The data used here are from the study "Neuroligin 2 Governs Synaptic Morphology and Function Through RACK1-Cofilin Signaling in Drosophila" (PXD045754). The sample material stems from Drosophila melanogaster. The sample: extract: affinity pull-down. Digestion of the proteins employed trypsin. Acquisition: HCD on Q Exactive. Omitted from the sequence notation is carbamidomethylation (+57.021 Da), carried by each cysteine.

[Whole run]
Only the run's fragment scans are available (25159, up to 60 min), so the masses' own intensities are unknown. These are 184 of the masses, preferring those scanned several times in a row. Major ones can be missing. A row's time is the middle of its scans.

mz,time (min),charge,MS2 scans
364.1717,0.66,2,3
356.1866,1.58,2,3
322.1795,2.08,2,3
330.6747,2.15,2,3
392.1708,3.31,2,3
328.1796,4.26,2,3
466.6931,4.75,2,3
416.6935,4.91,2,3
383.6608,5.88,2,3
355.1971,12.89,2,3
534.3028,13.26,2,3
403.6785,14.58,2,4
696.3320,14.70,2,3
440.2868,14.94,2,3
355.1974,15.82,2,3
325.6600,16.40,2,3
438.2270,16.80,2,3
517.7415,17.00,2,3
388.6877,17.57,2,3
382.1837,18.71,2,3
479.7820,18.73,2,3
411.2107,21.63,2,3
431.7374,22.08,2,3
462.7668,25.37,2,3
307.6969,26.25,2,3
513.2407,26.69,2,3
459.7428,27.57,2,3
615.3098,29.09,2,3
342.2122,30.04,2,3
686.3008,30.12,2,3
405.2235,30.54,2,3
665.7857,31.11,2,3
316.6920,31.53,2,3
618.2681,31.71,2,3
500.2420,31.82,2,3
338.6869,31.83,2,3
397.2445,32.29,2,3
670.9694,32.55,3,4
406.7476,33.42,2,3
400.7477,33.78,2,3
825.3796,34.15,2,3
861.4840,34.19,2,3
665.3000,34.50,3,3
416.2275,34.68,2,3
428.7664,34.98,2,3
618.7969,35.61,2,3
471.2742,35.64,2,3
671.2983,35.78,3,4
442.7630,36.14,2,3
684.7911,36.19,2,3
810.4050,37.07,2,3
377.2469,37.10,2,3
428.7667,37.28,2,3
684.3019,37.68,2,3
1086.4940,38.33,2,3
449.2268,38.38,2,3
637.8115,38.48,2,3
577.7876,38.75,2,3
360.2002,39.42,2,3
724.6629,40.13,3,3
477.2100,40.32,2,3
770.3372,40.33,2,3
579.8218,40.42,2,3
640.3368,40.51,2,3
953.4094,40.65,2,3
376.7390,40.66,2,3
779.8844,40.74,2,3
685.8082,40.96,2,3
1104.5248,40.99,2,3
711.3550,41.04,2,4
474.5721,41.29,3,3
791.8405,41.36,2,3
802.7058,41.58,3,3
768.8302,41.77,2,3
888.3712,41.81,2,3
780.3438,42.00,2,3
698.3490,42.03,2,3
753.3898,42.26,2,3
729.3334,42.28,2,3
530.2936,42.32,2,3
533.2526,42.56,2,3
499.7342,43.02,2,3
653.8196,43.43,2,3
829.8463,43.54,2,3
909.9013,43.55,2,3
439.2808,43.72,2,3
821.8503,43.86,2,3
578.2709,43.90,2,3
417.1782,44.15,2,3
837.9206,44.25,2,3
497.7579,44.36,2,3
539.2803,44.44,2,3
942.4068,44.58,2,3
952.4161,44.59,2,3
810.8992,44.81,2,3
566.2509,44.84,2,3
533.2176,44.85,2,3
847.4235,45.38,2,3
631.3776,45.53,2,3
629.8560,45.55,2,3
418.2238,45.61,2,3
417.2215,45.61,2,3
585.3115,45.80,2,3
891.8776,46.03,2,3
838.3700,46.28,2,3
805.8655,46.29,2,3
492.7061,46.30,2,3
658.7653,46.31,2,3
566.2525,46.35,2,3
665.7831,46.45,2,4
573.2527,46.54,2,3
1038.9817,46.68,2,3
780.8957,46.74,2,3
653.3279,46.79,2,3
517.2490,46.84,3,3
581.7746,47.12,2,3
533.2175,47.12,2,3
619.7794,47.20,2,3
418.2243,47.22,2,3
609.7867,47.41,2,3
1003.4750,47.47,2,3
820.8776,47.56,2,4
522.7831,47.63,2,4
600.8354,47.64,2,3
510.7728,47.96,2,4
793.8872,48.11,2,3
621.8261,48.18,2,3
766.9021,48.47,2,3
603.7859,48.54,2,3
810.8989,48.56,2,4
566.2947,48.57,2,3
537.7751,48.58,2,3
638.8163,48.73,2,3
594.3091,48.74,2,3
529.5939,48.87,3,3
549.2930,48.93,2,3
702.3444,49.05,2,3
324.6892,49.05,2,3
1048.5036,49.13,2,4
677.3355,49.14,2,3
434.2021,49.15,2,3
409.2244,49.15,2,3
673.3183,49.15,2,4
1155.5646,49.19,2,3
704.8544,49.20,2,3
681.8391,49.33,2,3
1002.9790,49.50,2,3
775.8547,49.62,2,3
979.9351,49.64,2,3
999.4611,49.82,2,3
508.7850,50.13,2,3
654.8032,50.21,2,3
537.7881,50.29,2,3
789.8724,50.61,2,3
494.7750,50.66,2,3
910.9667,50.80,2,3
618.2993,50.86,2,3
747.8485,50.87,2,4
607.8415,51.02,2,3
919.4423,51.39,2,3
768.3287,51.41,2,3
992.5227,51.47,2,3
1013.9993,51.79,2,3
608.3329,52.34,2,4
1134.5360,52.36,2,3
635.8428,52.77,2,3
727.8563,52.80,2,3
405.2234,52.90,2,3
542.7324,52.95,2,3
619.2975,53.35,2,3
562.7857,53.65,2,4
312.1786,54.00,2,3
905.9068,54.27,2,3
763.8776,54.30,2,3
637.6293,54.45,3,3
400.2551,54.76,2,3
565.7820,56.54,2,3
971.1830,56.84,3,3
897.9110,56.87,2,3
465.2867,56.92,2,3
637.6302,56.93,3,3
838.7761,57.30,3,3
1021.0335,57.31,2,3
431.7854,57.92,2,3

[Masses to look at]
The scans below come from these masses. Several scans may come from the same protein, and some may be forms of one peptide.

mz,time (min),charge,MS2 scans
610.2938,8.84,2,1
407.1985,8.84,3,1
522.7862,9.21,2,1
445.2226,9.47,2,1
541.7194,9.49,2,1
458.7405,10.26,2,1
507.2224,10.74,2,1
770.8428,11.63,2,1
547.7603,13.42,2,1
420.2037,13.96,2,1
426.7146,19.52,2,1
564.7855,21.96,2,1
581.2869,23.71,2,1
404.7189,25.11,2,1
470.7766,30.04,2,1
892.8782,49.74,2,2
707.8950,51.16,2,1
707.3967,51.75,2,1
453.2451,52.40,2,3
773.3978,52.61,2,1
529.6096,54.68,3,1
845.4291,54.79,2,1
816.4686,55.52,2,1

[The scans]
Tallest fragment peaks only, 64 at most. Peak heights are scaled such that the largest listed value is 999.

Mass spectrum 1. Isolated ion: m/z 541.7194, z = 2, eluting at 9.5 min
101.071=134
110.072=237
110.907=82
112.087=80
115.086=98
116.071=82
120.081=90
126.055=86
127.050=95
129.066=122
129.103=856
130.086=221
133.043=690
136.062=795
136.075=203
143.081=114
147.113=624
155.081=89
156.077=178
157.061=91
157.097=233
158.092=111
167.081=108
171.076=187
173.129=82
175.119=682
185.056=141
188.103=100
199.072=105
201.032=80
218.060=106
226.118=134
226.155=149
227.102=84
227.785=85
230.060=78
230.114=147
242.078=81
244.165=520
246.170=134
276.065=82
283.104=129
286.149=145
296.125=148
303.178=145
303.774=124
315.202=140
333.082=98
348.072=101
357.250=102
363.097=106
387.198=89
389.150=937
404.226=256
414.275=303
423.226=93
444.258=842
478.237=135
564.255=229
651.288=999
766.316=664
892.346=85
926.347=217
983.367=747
What each peak is:
mz,ion
101.071,immonium Q
112.087,immonium R-NH3
129.103,a2
133.043,immonium C(cam)
157.097,b2
158.092,y1-NH3
175.119,y1
286.149,y2-NH3
303.178,y2
363.097,internal CDS
387.198,y3-NH3
404.226,y3
564.255,y4
651.288,y5
766.316,y6
926.347,y7
983.367,y8
Plausible peptides:
1. VGCDSCTQR (99%)
Source protein: Ubiquitin carboxyl-terminal hydrolase 16/45 (Usp16-45, Q9W4C3)

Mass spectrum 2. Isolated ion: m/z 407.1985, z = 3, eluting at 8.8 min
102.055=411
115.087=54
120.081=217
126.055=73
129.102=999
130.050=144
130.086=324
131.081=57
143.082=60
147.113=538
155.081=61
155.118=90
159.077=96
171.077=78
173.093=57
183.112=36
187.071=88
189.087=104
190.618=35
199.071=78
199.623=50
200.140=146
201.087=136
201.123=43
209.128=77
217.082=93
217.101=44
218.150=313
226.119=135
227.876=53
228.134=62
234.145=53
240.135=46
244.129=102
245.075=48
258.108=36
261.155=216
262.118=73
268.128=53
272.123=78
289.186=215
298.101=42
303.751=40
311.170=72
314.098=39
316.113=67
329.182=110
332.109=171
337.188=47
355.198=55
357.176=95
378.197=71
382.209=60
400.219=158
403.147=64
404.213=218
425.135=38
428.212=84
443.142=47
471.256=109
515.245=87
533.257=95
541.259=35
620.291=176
What each peak is:
mz,ion
102.055,immonium E
129.102,y1-H2O
130.086,y1-NH3
147.113,y1
183.112,b2-NH3
200.140,b2
201.123,y2-NH3
218.150,y2
258.108,internal DAA
272.123,internal EAA
289.186,y3
298.101,internal EDA-H2O
311.170,b3-H2O
314.098,internal SED-H2O
316.113,internal EDA
329.182,b3
332.109,internal SED
382.209,b4-H2O
400.219,b4
403.147,internal SEDA
404.213,y4
471.256,b5
515.245,y5-H2O
533.257,y5
620.291,y6
Plausible peptides:
1. AKEAAESEDAAK (99%)
Source protein: Large ribosomal subunit protein eL13 (RpL13, P41126)

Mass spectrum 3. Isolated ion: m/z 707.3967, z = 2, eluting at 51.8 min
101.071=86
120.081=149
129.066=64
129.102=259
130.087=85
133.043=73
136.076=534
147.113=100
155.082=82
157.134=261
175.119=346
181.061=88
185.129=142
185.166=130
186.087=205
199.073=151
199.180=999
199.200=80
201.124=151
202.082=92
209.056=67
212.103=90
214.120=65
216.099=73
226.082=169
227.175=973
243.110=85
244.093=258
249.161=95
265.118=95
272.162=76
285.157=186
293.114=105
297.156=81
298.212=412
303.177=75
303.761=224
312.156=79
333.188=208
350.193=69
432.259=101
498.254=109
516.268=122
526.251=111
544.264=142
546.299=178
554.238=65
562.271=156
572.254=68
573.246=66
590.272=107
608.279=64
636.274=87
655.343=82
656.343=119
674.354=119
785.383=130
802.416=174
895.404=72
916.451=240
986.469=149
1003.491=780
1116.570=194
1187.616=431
What each peak is:
mz,ion
101.071,immonium Q
157.134,internal IA-CO
175.119,y1
185.129,internal IA
199.180,a2
201.124,internal IS
202.082,internal SN
214.120,internal NV
227.175,b2
243.110,internal NQ
272.162,internal AIS
298.212,b3
333.188,y3
432.259,y4
546.299,y5
656.343,y6-H2O
674.354,y6
785.383,y7-NH3
802.416,y7
916.451,y8
986.469,y9-NH3
1003.491,y9
1116.570,y10
1187.616,y11
Plausible peptides:
1. LIAISNQQNVSAR (99%)
Source protein: GH11113p (Galk, Q95U34)

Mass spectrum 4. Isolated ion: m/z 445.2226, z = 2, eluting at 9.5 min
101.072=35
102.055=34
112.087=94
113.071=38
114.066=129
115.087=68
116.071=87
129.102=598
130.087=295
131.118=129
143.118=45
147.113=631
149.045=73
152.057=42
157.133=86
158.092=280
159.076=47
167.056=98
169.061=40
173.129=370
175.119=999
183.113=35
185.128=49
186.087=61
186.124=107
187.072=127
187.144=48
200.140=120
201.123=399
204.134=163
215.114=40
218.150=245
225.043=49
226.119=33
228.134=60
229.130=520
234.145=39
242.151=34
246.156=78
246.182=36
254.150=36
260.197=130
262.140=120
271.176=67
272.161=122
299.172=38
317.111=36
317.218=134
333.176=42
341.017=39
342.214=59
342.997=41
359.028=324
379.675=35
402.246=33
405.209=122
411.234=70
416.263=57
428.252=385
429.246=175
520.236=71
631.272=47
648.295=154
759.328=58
What each peak is:
mz,ion
101.072,immonium Q
102.055,immonium E
112.087,immonium R-NH3
158.092,y1-NH3
175.119,y1
242.151,b2
342.214,a3
379.675,y6-H2O++
405.209,y3
520.236,y4
631.272,y5-NH3
648.295,y5
759.328,y6-NH3
Plausible peptides:
1. LQQDTER (90%)
Source protein: Purple acid phosphatase (Dmel\CG1637, Q9VZ58)

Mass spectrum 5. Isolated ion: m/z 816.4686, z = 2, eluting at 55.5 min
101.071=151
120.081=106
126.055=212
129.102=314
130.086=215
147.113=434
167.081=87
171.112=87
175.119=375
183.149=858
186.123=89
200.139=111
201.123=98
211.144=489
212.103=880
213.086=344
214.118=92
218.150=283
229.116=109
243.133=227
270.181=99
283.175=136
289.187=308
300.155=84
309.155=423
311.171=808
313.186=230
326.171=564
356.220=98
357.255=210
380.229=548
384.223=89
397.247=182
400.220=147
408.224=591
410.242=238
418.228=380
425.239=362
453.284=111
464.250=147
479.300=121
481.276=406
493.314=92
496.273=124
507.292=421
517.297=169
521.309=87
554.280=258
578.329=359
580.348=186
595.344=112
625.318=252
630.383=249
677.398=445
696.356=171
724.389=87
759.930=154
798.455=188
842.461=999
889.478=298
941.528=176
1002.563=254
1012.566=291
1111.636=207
What each peak is:
mz,ion
129.102,y1-H2O
130.086,y1-NH3
147.113,y1
183.149,a2
200.139,y2-H2O
201.123,y2-NH3
211.144,b2
218.150,y2
270.181,internal VVA
289.187,y3
300.155,internal VEA
309.155,internal PPN
311.171,internal PNV
313.186,internal NVV
326.171,internal PDL
384.223,internal NVVA
400.220,y4-H2O
408.224,internal PPNV
410.242,internal PNVV
418.228,y4
425.239,internal VPDL
481.276,internal PNVVA
493.314,a5
507.292,internal PPNVV
517.297,y5
521.309,b5
554.280,internal PDLVE
578.329,internal PPNVVA
580.348,internal PNVVAV
625.318,internal PDLVEA
630.383,y6
759.930,y15++
842.461,y8
941.528,y9
1002.563,b10
1012.566,y10
1111.636,y11
Plausible peptides:
1. LPPNVVAVPDLVEAAK (99%)
Source protein: Glycerol-3-phosphate dehydrogenase [NAD(+)], cytoplasmic (Gpdh1, P13706)

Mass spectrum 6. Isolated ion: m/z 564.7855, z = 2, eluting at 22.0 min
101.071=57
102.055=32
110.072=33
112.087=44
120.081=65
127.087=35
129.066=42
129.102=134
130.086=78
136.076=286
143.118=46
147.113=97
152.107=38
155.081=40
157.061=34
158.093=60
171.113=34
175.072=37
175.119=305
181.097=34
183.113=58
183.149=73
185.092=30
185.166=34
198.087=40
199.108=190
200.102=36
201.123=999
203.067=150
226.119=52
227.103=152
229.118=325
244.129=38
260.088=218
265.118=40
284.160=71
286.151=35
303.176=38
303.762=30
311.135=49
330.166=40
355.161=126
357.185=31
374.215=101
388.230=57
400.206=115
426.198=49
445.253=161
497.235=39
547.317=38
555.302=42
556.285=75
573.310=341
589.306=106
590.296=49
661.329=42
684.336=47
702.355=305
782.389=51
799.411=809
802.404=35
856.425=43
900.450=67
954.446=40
What each peak is:
mz,ion
101.071,immonium Q
102.055,immonium E
112.087,immonium R-NH3
158.093,y1-NH3
171.113,internal TP-CO
175.119,y1
181.097,internal TP-H2O
199.108,internal TP
200.102,internal QA
201.123,a2
227.103,internal PE
229.118,b2
286.151,y2-NH3
303.176,y2
330.166,b3
355.161,internal PEQ
357.185,y3-NH3
374.215,y3
400.206,y7++
426.198,internal PEQA
445.253,y4
497.235,internal PEQAA
556.285,y5-NH3
573.310,y5
684.336,y6-H2O
702.355,y6
782.389,y7-NH3
799.411,y7
900.450,y8
954.446,b9
Plausible peptides:
1. DLTPEQAAQR (99%)
Source protein: Probable galactose-1-phosphate uridylyltransferase (Galt, Q9VMA2)

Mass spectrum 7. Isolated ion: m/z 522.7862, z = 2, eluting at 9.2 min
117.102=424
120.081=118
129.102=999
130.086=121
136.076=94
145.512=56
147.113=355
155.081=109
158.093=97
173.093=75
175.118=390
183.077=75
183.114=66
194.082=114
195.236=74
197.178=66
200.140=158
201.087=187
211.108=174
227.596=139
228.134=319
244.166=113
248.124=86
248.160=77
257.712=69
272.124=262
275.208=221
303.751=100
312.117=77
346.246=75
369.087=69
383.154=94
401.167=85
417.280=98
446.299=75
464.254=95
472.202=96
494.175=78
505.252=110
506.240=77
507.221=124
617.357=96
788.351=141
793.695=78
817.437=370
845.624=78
What each peak is:
mz,ion
129.102,y1-H2O
130.086,y1-NH3
147.113,y1
200.140,a2
211.108,b2-NH3
228.134,b2
272.124,internal AEA
275.208,y2
346.246,y3
401.167,internal AEAE
417.280,y4
464.254,y9-H2O++
617.357,y6
817.437,y8
Plausible peptides:
1. VQAEAEAAKK (99%)
Source protein: Proteasome subunit alpha type-4 (Prosalpha3, P18053)

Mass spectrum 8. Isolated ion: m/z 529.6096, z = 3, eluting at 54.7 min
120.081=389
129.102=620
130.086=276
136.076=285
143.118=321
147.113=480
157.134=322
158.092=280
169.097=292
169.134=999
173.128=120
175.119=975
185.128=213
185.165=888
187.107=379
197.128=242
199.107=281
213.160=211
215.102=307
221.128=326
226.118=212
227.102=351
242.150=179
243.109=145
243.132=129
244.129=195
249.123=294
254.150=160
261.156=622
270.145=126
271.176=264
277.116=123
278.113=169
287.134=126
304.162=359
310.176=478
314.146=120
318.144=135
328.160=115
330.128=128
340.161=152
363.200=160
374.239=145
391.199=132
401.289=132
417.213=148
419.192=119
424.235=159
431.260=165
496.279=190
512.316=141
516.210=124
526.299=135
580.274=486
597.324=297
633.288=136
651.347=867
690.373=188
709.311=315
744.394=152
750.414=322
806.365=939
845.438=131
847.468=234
What each peak is:
mz,ion
120.081,immonium F
158.092,y1-NH3
175.119,y1
185.165,a2
213.160,b2
243.109,internal GAN
287.134,y2-NH3
304.162,y2
314.146,internal GANA
328.160,internal ANAA
526.299,b6
580.274,y4
651.347,b8-NH3
709.311,y5
806.365,y6
Plausible peptides:
1. IVGANAAALPEFEER (99%)
Source protein: Glycerol-3-phosphate dehydrogenase [NAD(+)], cytoplasmic (Gpdh1, P13706)
Likely co-fragmented peptide: VDTFTSVYK [z=2] - y1 147.113, b2 215.102, y2 310.176, y4 496.279, y5 597.324, y6 744.394, y7 845.438

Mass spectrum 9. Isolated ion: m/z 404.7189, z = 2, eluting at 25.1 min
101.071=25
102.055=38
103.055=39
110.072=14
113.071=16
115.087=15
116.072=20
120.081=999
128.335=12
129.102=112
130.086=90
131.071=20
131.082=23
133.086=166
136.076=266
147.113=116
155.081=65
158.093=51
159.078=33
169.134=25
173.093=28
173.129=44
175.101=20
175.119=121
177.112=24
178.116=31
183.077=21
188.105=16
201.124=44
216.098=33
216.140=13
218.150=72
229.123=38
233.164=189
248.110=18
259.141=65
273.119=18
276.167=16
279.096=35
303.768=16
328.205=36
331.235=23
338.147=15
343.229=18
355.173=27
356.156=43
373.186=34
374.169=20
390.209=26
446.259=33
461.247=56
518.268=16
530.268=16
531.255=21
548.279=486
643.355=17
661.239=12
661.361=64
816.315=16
What each peak is:
mz,ion
120.081,immonium F
131.082,internal SA-CO
158.093,y1-NH3
159.078,internal SA
173.129,internal LS-CO
175.119,y1
201.124,internal LS
216.098,internal NT
233.164,a2
259.141,y2-NH3
273.119,internal SAN
276.167,y2
373.186,y3-NH3
374.169,internal SANT
390.209,y3
461.247,y4
530.268,y5-H2O
531.255,y5-NH3
548.279,y5
643.355,y6-H2O
661.361,y6
Plausible peptides:
1. FLSANTR (99%)
Source protein: GH11113p (Galk, Q95U34)

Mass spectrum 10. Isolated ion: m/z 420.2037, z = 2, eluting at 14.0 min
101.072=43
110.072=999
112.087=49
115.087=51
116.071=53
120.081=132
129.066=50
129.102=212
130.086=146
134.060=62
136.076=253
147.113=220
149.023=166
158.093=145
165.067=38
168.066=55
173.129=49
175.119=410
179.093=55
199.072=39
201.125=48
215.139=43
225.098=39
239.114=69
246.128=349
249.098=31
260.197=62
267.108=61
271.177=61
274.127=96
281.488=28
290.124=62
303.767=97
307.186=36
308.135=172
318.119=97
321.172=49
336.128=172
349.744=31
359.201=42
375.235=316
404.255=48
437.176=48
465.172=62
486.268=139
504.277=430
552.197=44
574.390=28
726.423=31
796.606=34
What each peak is:
mz,ion
101.072,immonium Q
110.072,immonium H
112.087,immonium R-NH3
158.093,y1-NH3
173.129,internal SL-CO
175.119,y1
199.072,b2
201.125,internal SL
225.098,internal SH
239.114,internal HE-CO
249.098,internal HE-H2O
267.108,internal HE
271.177,y2-NH3
308.135,a3
318.119,b3-H2O
321.172,y5++
336.128,b3
375.235,y3
437.176,a4
465.172,b4
486.268,y4-H2O
504.277,y4
552.197,b5
Plausible peptides:
1. (pyro)-QSHESLR (99%)
Source protein: GH11113p (Galk, Q95U34)

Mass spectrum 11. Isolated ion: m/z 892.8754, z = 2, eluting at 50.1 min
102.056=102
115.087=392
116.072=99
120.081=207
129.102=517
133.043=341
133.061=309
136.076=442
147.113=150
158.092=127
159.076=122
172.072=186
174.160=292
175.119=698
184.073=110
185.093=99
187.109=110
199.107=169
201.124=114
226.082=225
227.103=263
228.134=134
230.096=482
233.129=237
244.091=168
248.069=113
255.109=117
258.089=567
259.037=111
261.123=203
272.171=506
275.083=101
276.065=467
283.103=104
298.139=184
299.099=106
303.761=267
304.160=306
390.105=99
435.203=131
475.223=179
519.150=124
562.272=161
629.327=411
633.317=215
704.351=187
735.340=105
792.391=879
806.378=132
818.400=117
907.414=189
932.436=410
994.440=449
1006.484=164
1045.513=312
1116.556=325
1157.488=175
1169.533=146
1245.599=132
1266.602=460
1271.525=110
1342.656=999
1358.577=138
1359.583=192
What each peak is:
mz,ion
102.056,immonium E
133.043,immonium C(cam)
136.076,immonium Y
158.092,y1-NH3
175.119,y1
248.069,a2
276.065,b2
304.160,y2
390.105,b3
519.150,b4
629.327,y5
735.340,internal PYVDYP
792.391,y6
907.414,y7
1006.484,y8
1169.533,y9
1266.602,y10
Plausible peptides:
1. DCNEPYVDYPVEER (99%)
Source protein: Melanization protease 1 (MP1, A0A126GUP6)

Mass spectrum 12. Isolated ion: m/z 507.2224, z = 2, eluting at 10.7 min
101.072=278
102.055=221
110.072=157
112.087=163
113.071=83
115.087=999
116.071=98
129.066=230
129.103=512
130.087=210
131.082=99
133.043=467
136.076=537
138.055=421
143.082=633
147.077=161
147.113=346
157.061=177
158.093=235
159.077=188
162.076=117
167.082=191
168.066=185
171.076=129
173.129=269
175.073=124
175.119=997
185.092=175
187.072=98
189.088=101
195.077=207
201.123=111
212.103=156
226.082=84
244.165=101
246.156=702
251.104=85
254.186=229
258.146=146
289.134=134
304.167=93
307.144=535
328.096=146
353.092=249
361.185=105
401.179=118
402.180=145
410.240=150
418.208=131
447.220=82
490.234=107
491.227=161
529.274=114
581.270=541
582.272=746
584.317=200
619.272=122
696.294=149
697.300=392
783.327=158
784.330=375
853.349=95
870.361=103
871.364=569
What each peak is:
mz,ion
102.055,immonium E
112.087,immonium R-NH3
115.087,a2
136.076,immonium Y
143.082,b2
158.093,y1-NH3
175.119,y1
212.103,b3-H2O
304.167,y2
401.179,y3-NH3
418.208,y3
581.270,y4
582.272,y4 isotope
696.294,y5
697.300,y5 isotope
783.327,y6
784.330,y6 isotope
870.361,y7
871.364,y7 isotope
Plausible peptides:
1. AASSDYNER via the M+1 peak (99%)
Source protein: GH11113p (Galk, Q95U34)

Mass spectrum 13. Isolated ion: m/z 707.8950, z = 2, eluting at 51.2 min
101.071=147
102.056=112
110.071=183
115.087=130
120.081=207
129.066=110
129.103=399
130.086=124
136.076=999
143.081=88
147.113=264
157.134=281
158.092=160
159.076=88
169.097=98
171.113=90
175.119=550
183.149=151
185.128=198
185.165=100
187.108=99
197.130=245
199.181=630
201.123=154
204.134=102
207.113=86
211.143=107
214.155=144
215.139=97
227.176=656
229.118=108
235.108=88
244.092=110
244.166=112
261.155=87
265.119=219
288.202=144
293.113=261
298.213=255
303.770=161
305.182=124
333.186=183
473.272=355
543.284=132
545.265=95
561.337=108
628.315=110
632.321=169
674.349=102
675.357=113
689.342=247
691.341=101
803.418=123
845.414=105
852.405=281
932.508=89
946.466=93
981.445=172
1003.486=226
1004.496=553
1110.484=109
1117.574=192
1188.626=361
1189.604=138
What each peak is:
mz,ion
101.071,immonium Q
158.092,y1-NH3
175.119,y1
199.181,a2
227.176,b2
298.213,b3
333.186,y3
674.349,y6
675.357,y6 isotope
1003.486,y9
1004.496,y9 isotope
Plausible peptides:
1. LIAISNQQNVSAR via the M+1 peak (99%)
Source protein: GH11113p (Galk, Q95U34)

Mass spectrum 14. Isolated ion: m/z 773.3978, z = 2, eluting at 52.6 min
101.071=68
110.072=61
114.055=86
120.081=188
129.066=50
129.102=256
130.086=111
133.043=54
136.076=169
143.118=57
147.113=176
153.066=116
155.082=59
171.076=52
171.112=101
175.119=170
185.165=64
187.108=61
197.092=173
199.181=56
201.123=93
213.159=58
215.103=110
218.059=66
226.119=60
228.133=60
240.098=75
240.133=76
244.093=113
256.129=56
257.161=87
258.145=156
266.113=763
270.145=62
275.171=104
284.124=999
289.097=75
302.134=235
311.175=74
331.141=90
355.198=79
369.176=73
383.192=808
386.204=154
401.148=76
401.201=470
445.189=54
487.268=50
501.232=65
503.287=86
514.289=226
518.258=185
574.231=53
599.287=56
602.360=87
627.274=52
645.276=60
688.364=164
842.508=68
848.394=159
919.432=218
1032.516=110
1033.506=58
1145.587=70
What each peak is:
mz,ion
101.071,immonium Q
114.055,b1
129.102,y1-H2O
130.086,y1-NH3
133.043,immonium C(cam)
143.118,internal GL-CO
147.113,y1
171.112,internal GL
185.165,internal VL-CO
187.108,a2
197.092,b2-H2O
213.159,internal VL
215.103,b2
218.059,internal CG
228.133,internal LN
244.093,internal NE
257.161,y2-H2O
258.145,y2-NH3
275.171,y2
284.124,b3-H2O
289.097,internal ACG
302.134,b3
331.141,internal CGL
383.192,b4-H2O
386.204,y3-H2O
401.201,b4
445.189,internal CGLN
501.232,y4-NH3
514.289,b5
518.258,y4
688.364,y6
848.394,y7
919.432,y8
1032.516,y9
Plausible peptides:
1. (ac)-ATSVLLACGLNEQK (99%)
Source protein: Elongator complex protein 6 (Elp6, Q9VFW4)

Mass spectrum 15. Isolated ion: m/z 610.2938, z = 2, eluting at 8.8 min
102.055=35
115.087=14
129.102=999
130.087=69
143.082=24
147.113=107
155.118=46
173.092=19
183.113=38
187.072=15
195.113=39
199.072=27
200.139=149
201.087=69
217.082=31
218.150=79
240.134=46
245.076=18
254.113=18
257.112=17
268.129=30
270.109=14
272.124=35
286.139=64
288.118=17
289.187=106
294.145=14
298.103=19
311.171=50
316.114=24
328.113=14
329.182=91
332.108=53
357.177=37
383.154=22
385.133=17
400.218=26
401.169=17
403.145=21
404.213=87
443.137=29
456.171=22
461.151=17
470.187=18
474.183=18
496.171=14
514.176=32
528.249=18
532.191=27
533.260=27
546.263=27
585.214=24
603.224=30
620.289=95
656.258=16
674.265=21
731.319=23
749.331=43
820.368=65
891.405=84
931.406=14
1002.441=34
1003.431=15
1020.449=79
Same neutral mass as scan 2, at another charge and at about the same time. Recurring here: that scan's b3, b4, y1, y2, y3, y4, y5 and y6.
What each peak is:
mz,ion
102.055,immonium E
129.102,y1-H2O
130.087,y1-NH3
147.113,y1
183.113,b2-NH3
200.139,b2
218.150,y2
254.113,internal EAA-H2O
270.109,internal AES-H2O
272.124,internal EAA
288.118,internal AES
289.187,y3
298.103,internal EDA-H2O
311.171,b3-H2O
316.114,internal EDA
329.182,b3
332.108,internal SED
400.218,b4
401.169,internal EAAE
403.145,internal SEDA
404.213,y4
461.151,internal ESED
533.260,y5
620.289,y6
731.319,y7-H2O
749.331,y7
820.368,y8
891.405,y9
931.406,b9
1002.441,b10
1003.431,y10-NH3
1020.449,y10
Plausible peptides:
1. AKEAAESEDAAK (99%)
Source protein: Large ribosomal subunit protein eL13 (RpL13, P41126)

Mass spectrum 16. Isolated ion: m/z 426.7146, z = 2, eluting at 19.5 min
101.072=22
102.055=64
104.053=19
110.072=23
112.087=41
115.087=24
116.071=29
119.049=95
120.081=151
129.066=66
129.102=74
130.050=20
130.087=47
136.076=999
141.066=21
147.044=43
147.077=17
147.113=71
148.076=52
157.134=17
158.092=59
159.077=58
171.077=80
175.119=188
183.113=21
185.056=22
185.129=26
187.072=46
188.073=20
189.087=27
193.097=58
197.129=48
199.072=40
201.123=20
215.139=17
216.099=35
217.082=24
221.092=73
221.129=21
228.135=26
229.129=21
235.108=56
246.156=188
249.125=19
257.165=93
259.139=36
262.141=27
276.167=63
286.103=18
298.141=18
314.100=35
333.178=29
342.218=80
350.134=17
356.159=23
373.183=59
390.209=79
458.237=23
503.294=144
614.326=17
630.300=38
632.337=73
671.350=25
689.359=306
What each peak is:
mz,ion
102.055,immonium E
112.087,immonium R-NH3
136.076,immonium Y
158.092,y1-NH3
159.077,internal GE-CO
175.119,y1
187.072,internal GE
193.097,a2
216.099,internal NT
221.092,b2
228.135,internal IN
259.139,y2-NH3
276.167,y2
350.134,b3
373.183,y3-NH3
390.209,y3
503.294,y4
614.326,y5-H2O
632.337,y5
671.350,y6-H2O
689.359,y6
Plausible peptides:
1. YGEINTR (99%)
Source protein: Protein 4.1 homolog (cora, Q9V8R9)

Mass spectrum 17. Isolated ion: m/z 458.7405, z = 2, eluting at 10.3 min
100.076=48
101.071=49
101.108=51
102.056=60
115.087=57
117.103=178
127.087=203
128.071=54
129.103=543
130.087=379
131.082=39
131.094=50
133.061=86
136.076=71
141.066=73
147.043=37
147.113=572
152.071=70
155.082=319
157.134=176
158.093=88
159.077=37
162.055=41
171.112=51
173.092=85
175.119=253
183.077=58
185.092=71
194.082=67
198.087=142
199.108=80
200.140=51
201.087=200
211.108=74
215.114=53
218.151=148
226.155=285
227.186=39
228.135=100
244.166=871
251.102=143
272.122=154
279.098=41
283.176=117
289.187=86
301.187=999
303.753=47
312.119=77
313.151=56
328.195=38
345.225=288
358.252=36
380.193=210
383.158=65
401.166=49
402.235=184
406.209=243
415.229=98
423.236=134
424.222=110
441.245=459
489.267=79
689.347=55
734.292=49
Against scan 7, the neutral mass is about 128.09 Da lighter. Shared peaks include that scan's b2 and y1. Moved by the same mass: scan 7's y3 to 218.151 (y2 here), y4 to 289.187 (y3 here), y6 to 489.267 (y5 here), y8 to 689.347 (y7 here).
What each peak is:
mz,ion
101.071,immonium Q
101.108,immonium K
102.056,immonium E
129.103,y1-H2O
130.087,y1-NH3
147.113,y1
200.140,a2
211.108,b2-NH3
218.151,y2
228.135,b2
289.187,y3
489.267,y5
689.347,y7
Plausible peptides:
1. VQAEAEAAK (99%)
Source protein: Proteasome subunit alpha type-4 (Prosalpha3, P18053)

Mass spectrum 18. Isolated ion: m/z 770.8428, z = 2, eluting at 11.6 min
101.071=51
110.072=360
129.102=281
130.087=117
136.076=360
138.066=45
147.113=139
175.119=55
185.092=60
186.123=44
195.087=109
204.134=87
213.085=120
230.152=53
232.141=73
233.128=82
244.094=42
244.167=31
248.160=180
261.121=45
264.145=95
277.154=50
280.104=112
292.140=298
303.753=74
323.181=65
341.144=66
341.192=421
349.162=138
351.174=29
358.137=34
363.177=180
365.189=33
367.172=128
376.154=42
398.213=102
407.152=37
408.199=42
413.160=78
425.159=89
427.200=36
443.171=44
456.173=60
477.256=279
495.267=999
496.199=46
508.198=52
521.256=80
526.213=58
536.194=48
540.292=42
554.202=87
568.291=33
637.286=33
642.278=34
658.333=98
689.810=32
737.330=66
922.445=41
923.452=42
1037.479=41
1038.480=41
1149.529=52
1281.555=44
What each peak is:
mz,ion
101.071,immonium Q
129.102,y1-H2O
130.087,y1-NH3
136.076,immonium Y
147.113,y1
230.152,y2-H2O
233.128,a2
248.160,y2
261.121,b2
358.137,b3-H2O
376.154,b3
521.256,y5
737.330,y7
922.445,y9
923.452,y9 isotope
1037.479,y10
1038.480,y10 isotope
Plausible peptides:
1. YPDQDGKTDGSETK (99%)
Source protein: Prolyl endopeptidase (Dmel\CG5355, Q9VKW5)

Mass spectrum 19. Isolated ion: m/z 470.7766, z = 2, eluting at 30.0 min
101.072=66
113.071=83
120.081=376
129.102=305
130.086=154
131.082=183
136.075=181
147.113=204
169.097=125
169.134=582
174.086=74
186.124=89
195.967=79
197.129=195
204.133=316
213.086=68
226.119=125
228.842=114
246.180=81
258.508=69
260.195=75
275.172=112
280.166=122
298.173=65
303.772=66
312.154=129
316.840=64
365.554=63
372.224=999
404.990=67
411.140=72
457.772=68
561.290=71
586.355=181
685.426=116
What each peak is:
mz,ion
129.102,y1-H2O
130.086,y1-NH3
131.082,a2
147.113,y1
186.124,y2-H2O
204.133,y2
226.119,internal PAG
275.172,y3
280.166,internal TPV-H2O
298.173,internal TPV
372.224,y4
586.355,y6
685.426,y7
Plausible peptides:
1. GTPVTLPAGK (99%)
Source protein: GH11113p (Galk, Q95U34)

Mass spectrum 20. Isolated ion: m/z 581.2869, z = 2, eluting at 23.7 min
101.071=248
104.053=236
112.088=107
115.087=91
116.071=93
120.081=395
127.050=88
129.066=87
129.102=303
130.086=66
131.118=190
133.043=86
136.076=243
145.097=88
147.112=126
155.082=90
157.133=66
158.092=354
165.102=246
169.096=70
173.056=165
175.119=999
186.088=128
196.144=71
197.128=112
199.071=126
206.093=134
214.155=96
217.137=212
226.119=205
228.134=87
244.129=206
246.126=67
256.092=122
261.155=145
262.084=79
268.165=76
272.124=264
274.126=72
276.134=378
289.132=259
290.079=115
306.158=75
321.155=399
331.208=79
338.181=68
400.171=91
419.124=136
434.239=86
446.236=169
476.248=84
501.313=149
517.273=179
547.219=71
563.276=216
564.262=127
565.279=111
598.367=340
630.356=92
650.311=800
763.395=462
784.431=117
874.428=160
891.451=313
What each peak is:
mz,ion
129.102,y1-H2O
130.086,y1-NH3
133.043,immonium C(cam)
147.112,y1
244.129,y2-NH3
246.126,a2
261.155,y2
446.236,y5
517.273,y6
630.356,y7
Plausible peptides:
1. ICEELAGGANK (90%)
Source protein: GH11113p (Galk, Q95U34)

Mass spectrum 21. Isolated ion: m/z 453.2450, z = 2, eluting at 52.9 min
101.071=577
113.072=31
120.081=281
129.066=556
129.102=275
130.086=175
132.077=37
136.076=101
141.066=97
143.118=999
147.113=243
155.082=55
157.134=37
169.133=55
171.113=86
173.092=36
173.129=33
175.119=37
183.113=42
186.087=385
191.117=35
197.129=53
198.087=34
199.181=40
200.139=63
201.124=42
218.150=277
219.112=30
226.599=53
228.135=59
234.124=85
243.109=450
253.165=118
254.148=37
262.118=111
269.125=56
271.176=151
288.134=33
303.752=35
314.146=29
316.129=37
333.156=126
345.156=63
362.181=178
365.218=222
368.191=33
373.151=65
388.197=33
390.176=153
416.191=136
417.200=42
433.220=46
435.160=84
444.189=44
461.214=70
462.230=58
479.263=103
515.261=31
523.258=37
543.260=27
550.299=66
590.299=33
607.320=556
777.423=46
What each peak is:
mz,ion
101.071,a2
120.081,immonium F
129.066,b2
129.102,y1-H2O
130.086,y1-NH3
143.118,internal GI-CO
147.113,y1
171.113,internal GI
186.087,b3
191.117,internal FA-CO
200.139,y2-H2O
201.124,y2-NH3
218.150,y2
219.112,internal FA
228.135,internal GIG
234.124,internal NF-CO
243.109,internal GAN
262.118,internal NF
333.156,internal ANF
365.218,y3
390.176,internal GANF
462.230,y4-NH3
479.263,y4
523.258,b7-H2O
550.299,y5
590.299,y6-NH3
607.320,y6
777.423,y8
Plausible peptides:
1. GAGIGANFAK (99%)
Source protein: Large ribosomal subunit protein eL13 (RpL13, P41126)

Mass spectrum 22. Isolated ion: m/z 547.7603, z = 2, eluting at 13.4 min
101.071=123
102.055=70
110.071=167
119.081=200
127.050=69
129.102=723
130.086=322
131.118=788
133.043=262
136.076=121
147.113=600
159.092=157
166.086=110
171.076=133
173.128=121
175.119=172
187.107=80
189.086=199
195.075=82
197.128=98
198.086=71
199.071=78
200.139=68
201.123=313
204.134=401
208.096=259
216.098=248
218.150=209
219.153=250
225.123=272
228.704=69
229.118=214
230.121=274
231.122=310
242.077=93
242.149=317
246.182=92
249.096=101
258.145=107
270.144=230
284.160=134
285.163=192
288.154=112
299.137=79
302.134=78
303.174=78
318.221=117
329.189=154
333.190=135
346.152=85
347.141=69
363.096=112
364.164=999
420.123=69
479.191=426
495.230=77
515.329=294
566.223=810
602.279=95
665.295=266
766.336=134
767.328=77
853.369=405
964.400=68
What each peak is:
mz,ion
101.071,immonium Q
129.102,y1-H2O
130.086,y1-NH3
133.043,immonium C(cam)
147.113,y1
187.107,y2-NH3
204.134,y2
225.123,b2-NH3
242.149,b2
270.144,internal STV-H2O
288.154,internal STV
302.134,internal VSD
346.152,y3-H2O
347.141,y3-NH3
363.096,internal SDC
364.164,y3
479.191,y4
566.223,y5
665.295,y6
766.336,y7
853.369,y8
964.400,y9-NH3
Plausible peptides:
1. IQSTVSDCGK (99%)
Source protein: Prolyl endopeptidase (Dmel\CG5355, Q9VKW5)

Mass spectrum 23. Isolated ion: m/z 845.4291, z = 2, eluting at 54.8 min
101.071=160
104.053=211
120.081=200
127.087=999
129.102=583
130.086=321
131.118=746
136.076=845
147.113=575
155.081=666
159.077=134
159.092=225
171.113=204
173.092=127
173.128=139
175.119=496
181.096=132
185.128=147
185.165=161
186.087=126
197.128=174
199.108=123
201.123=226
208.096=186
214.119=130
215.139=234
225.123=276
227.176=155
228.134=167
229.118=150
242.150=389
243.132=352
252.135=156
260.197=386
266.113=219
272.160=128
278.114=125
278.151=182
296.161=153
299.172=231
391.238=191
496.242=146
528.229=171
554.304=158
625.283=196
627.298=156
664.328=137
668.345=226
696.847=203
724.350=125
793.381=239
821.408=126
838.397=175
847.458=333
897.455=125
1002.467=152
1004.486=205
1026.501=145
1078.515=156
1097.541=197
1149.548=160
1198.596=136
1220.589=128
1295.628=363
What each peak is:
mz,ion
101.071,immonium Q
104.053,immonium M
129.102,y1-H2O
130.086,y1-NH3
136.076,immonium Y
147.113,y1
225.123,b2-NH3
242.150,b2
252.135,internal GPP
260.197,y2
278.151,internal PPT-H2O
296.161,internal PPT
299.172,b3
391.238,y3
496.242,internal PPTAE
528.229,internal PTAEE
554.304,y4
625.283,internal PPTAEE
627.298,internal PTAEEV
668.345,y5
1078.515,y9-H2O
Plausible peptides:
1. LQGPPTAEEVNYMLK (99%)
Source protein: Glycerol-3-phosphate dehydrogenase [NAD(+)], cytoplasmic (Gpdh1, P13706)

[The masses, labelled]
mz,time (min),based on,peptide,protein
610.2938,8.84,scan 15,AKEAAESEDAAK,RpL13
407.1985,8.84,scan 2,AKEAAESEDAAK,RpL13
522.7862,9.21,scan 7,VQAEAEAAKK,Prosalpha3
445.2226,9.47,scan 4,LQQDTER,Purple acid phosphatase (Q9VZ58)
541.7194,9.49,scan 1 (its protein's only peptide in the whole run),VGCDSCTQR,Usp16-45 (rests on one peptide)
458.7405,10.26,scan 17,VQAEAEAAK,Prosalpha3
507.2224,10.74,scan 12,AASSDYNER via the M+1 peak,Galk
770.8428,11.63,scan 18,YPDQDGKTDGSETK,Prolyl endopeptidase (Q9VKW5)
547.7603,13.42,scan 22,IQSTVSDCGK,Prolyl endopeptidase (Q9VKW5)
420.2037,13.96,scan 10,(pyro)-QSHESLR,Galk
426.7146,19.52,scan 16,YGEINTR,cora
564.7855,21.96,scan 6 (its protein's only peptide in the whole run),DLTPEQAAQR,Galt (rests on one peptide)
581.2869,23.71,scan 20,ICEELAGGANK,Galk
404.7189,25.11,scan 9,FLSANTR,Galk
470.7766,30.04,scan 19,GTPVTLPAGK,Galk
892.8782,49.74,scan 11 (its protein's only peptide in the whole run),DCNEPYVDYPVEER,MP1 (rests on one peptide)
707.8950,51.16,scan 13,LIAISNQQNVSAR via the M+1 peak,Galk
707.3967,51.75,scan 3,LIAISNQQNVSAR,Galk
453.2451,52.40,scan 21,GAGIGANFAK,RpL13
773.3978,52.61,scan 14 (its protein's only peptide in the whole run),(ac)-ATSVLLACGLNEQK,Elp6 (rests on one peptide)
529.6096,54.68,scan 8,IVGANAAALPEFEER,Gpdh1
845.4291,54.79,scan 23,LQGPPTAEEVNYMLK,Gpdh1
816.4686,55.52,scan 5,LPPNVVAVPDLVEAAK,Gpdh1

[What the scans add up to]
- Scans 2, 15 and 21: 2 peptides of Large ribosomal subunit protein eL13 (RpL13, P41126). These scans cover residues 82-91 and 199-210 of its 218 residues.
- Scans 3, 9, 10, 12, 13, 19 and 20: 6 peptides of GH11113p (Galk, Q95U34). These scans cover residues 234-243, 257-265, 338-344, 371-381, 393-399 and 412-424 of its 490 residues.
- Scans 5, 8 and 23: 3 peptides of Glycerol-3-phosphate dehydrogenase [NAD(+)], cytoplasmic (Gpdh1, P13706). These scans cover residues 22-36, 70-85 and 298-312 of its 363 residues.
- Scans 7 and 17: 2 peptides of Proteasome subunit alpha type-4 (Prosalpha3, P18053). These scans cover residues 246-255 of its 264 residues.
- Scans 18 and 22: 2 peptides of Prolyl endopeptidase (Dmel\CG5355, Q9VKW5). These scans cover residues 236-249 and 282-291 of its 756 residues.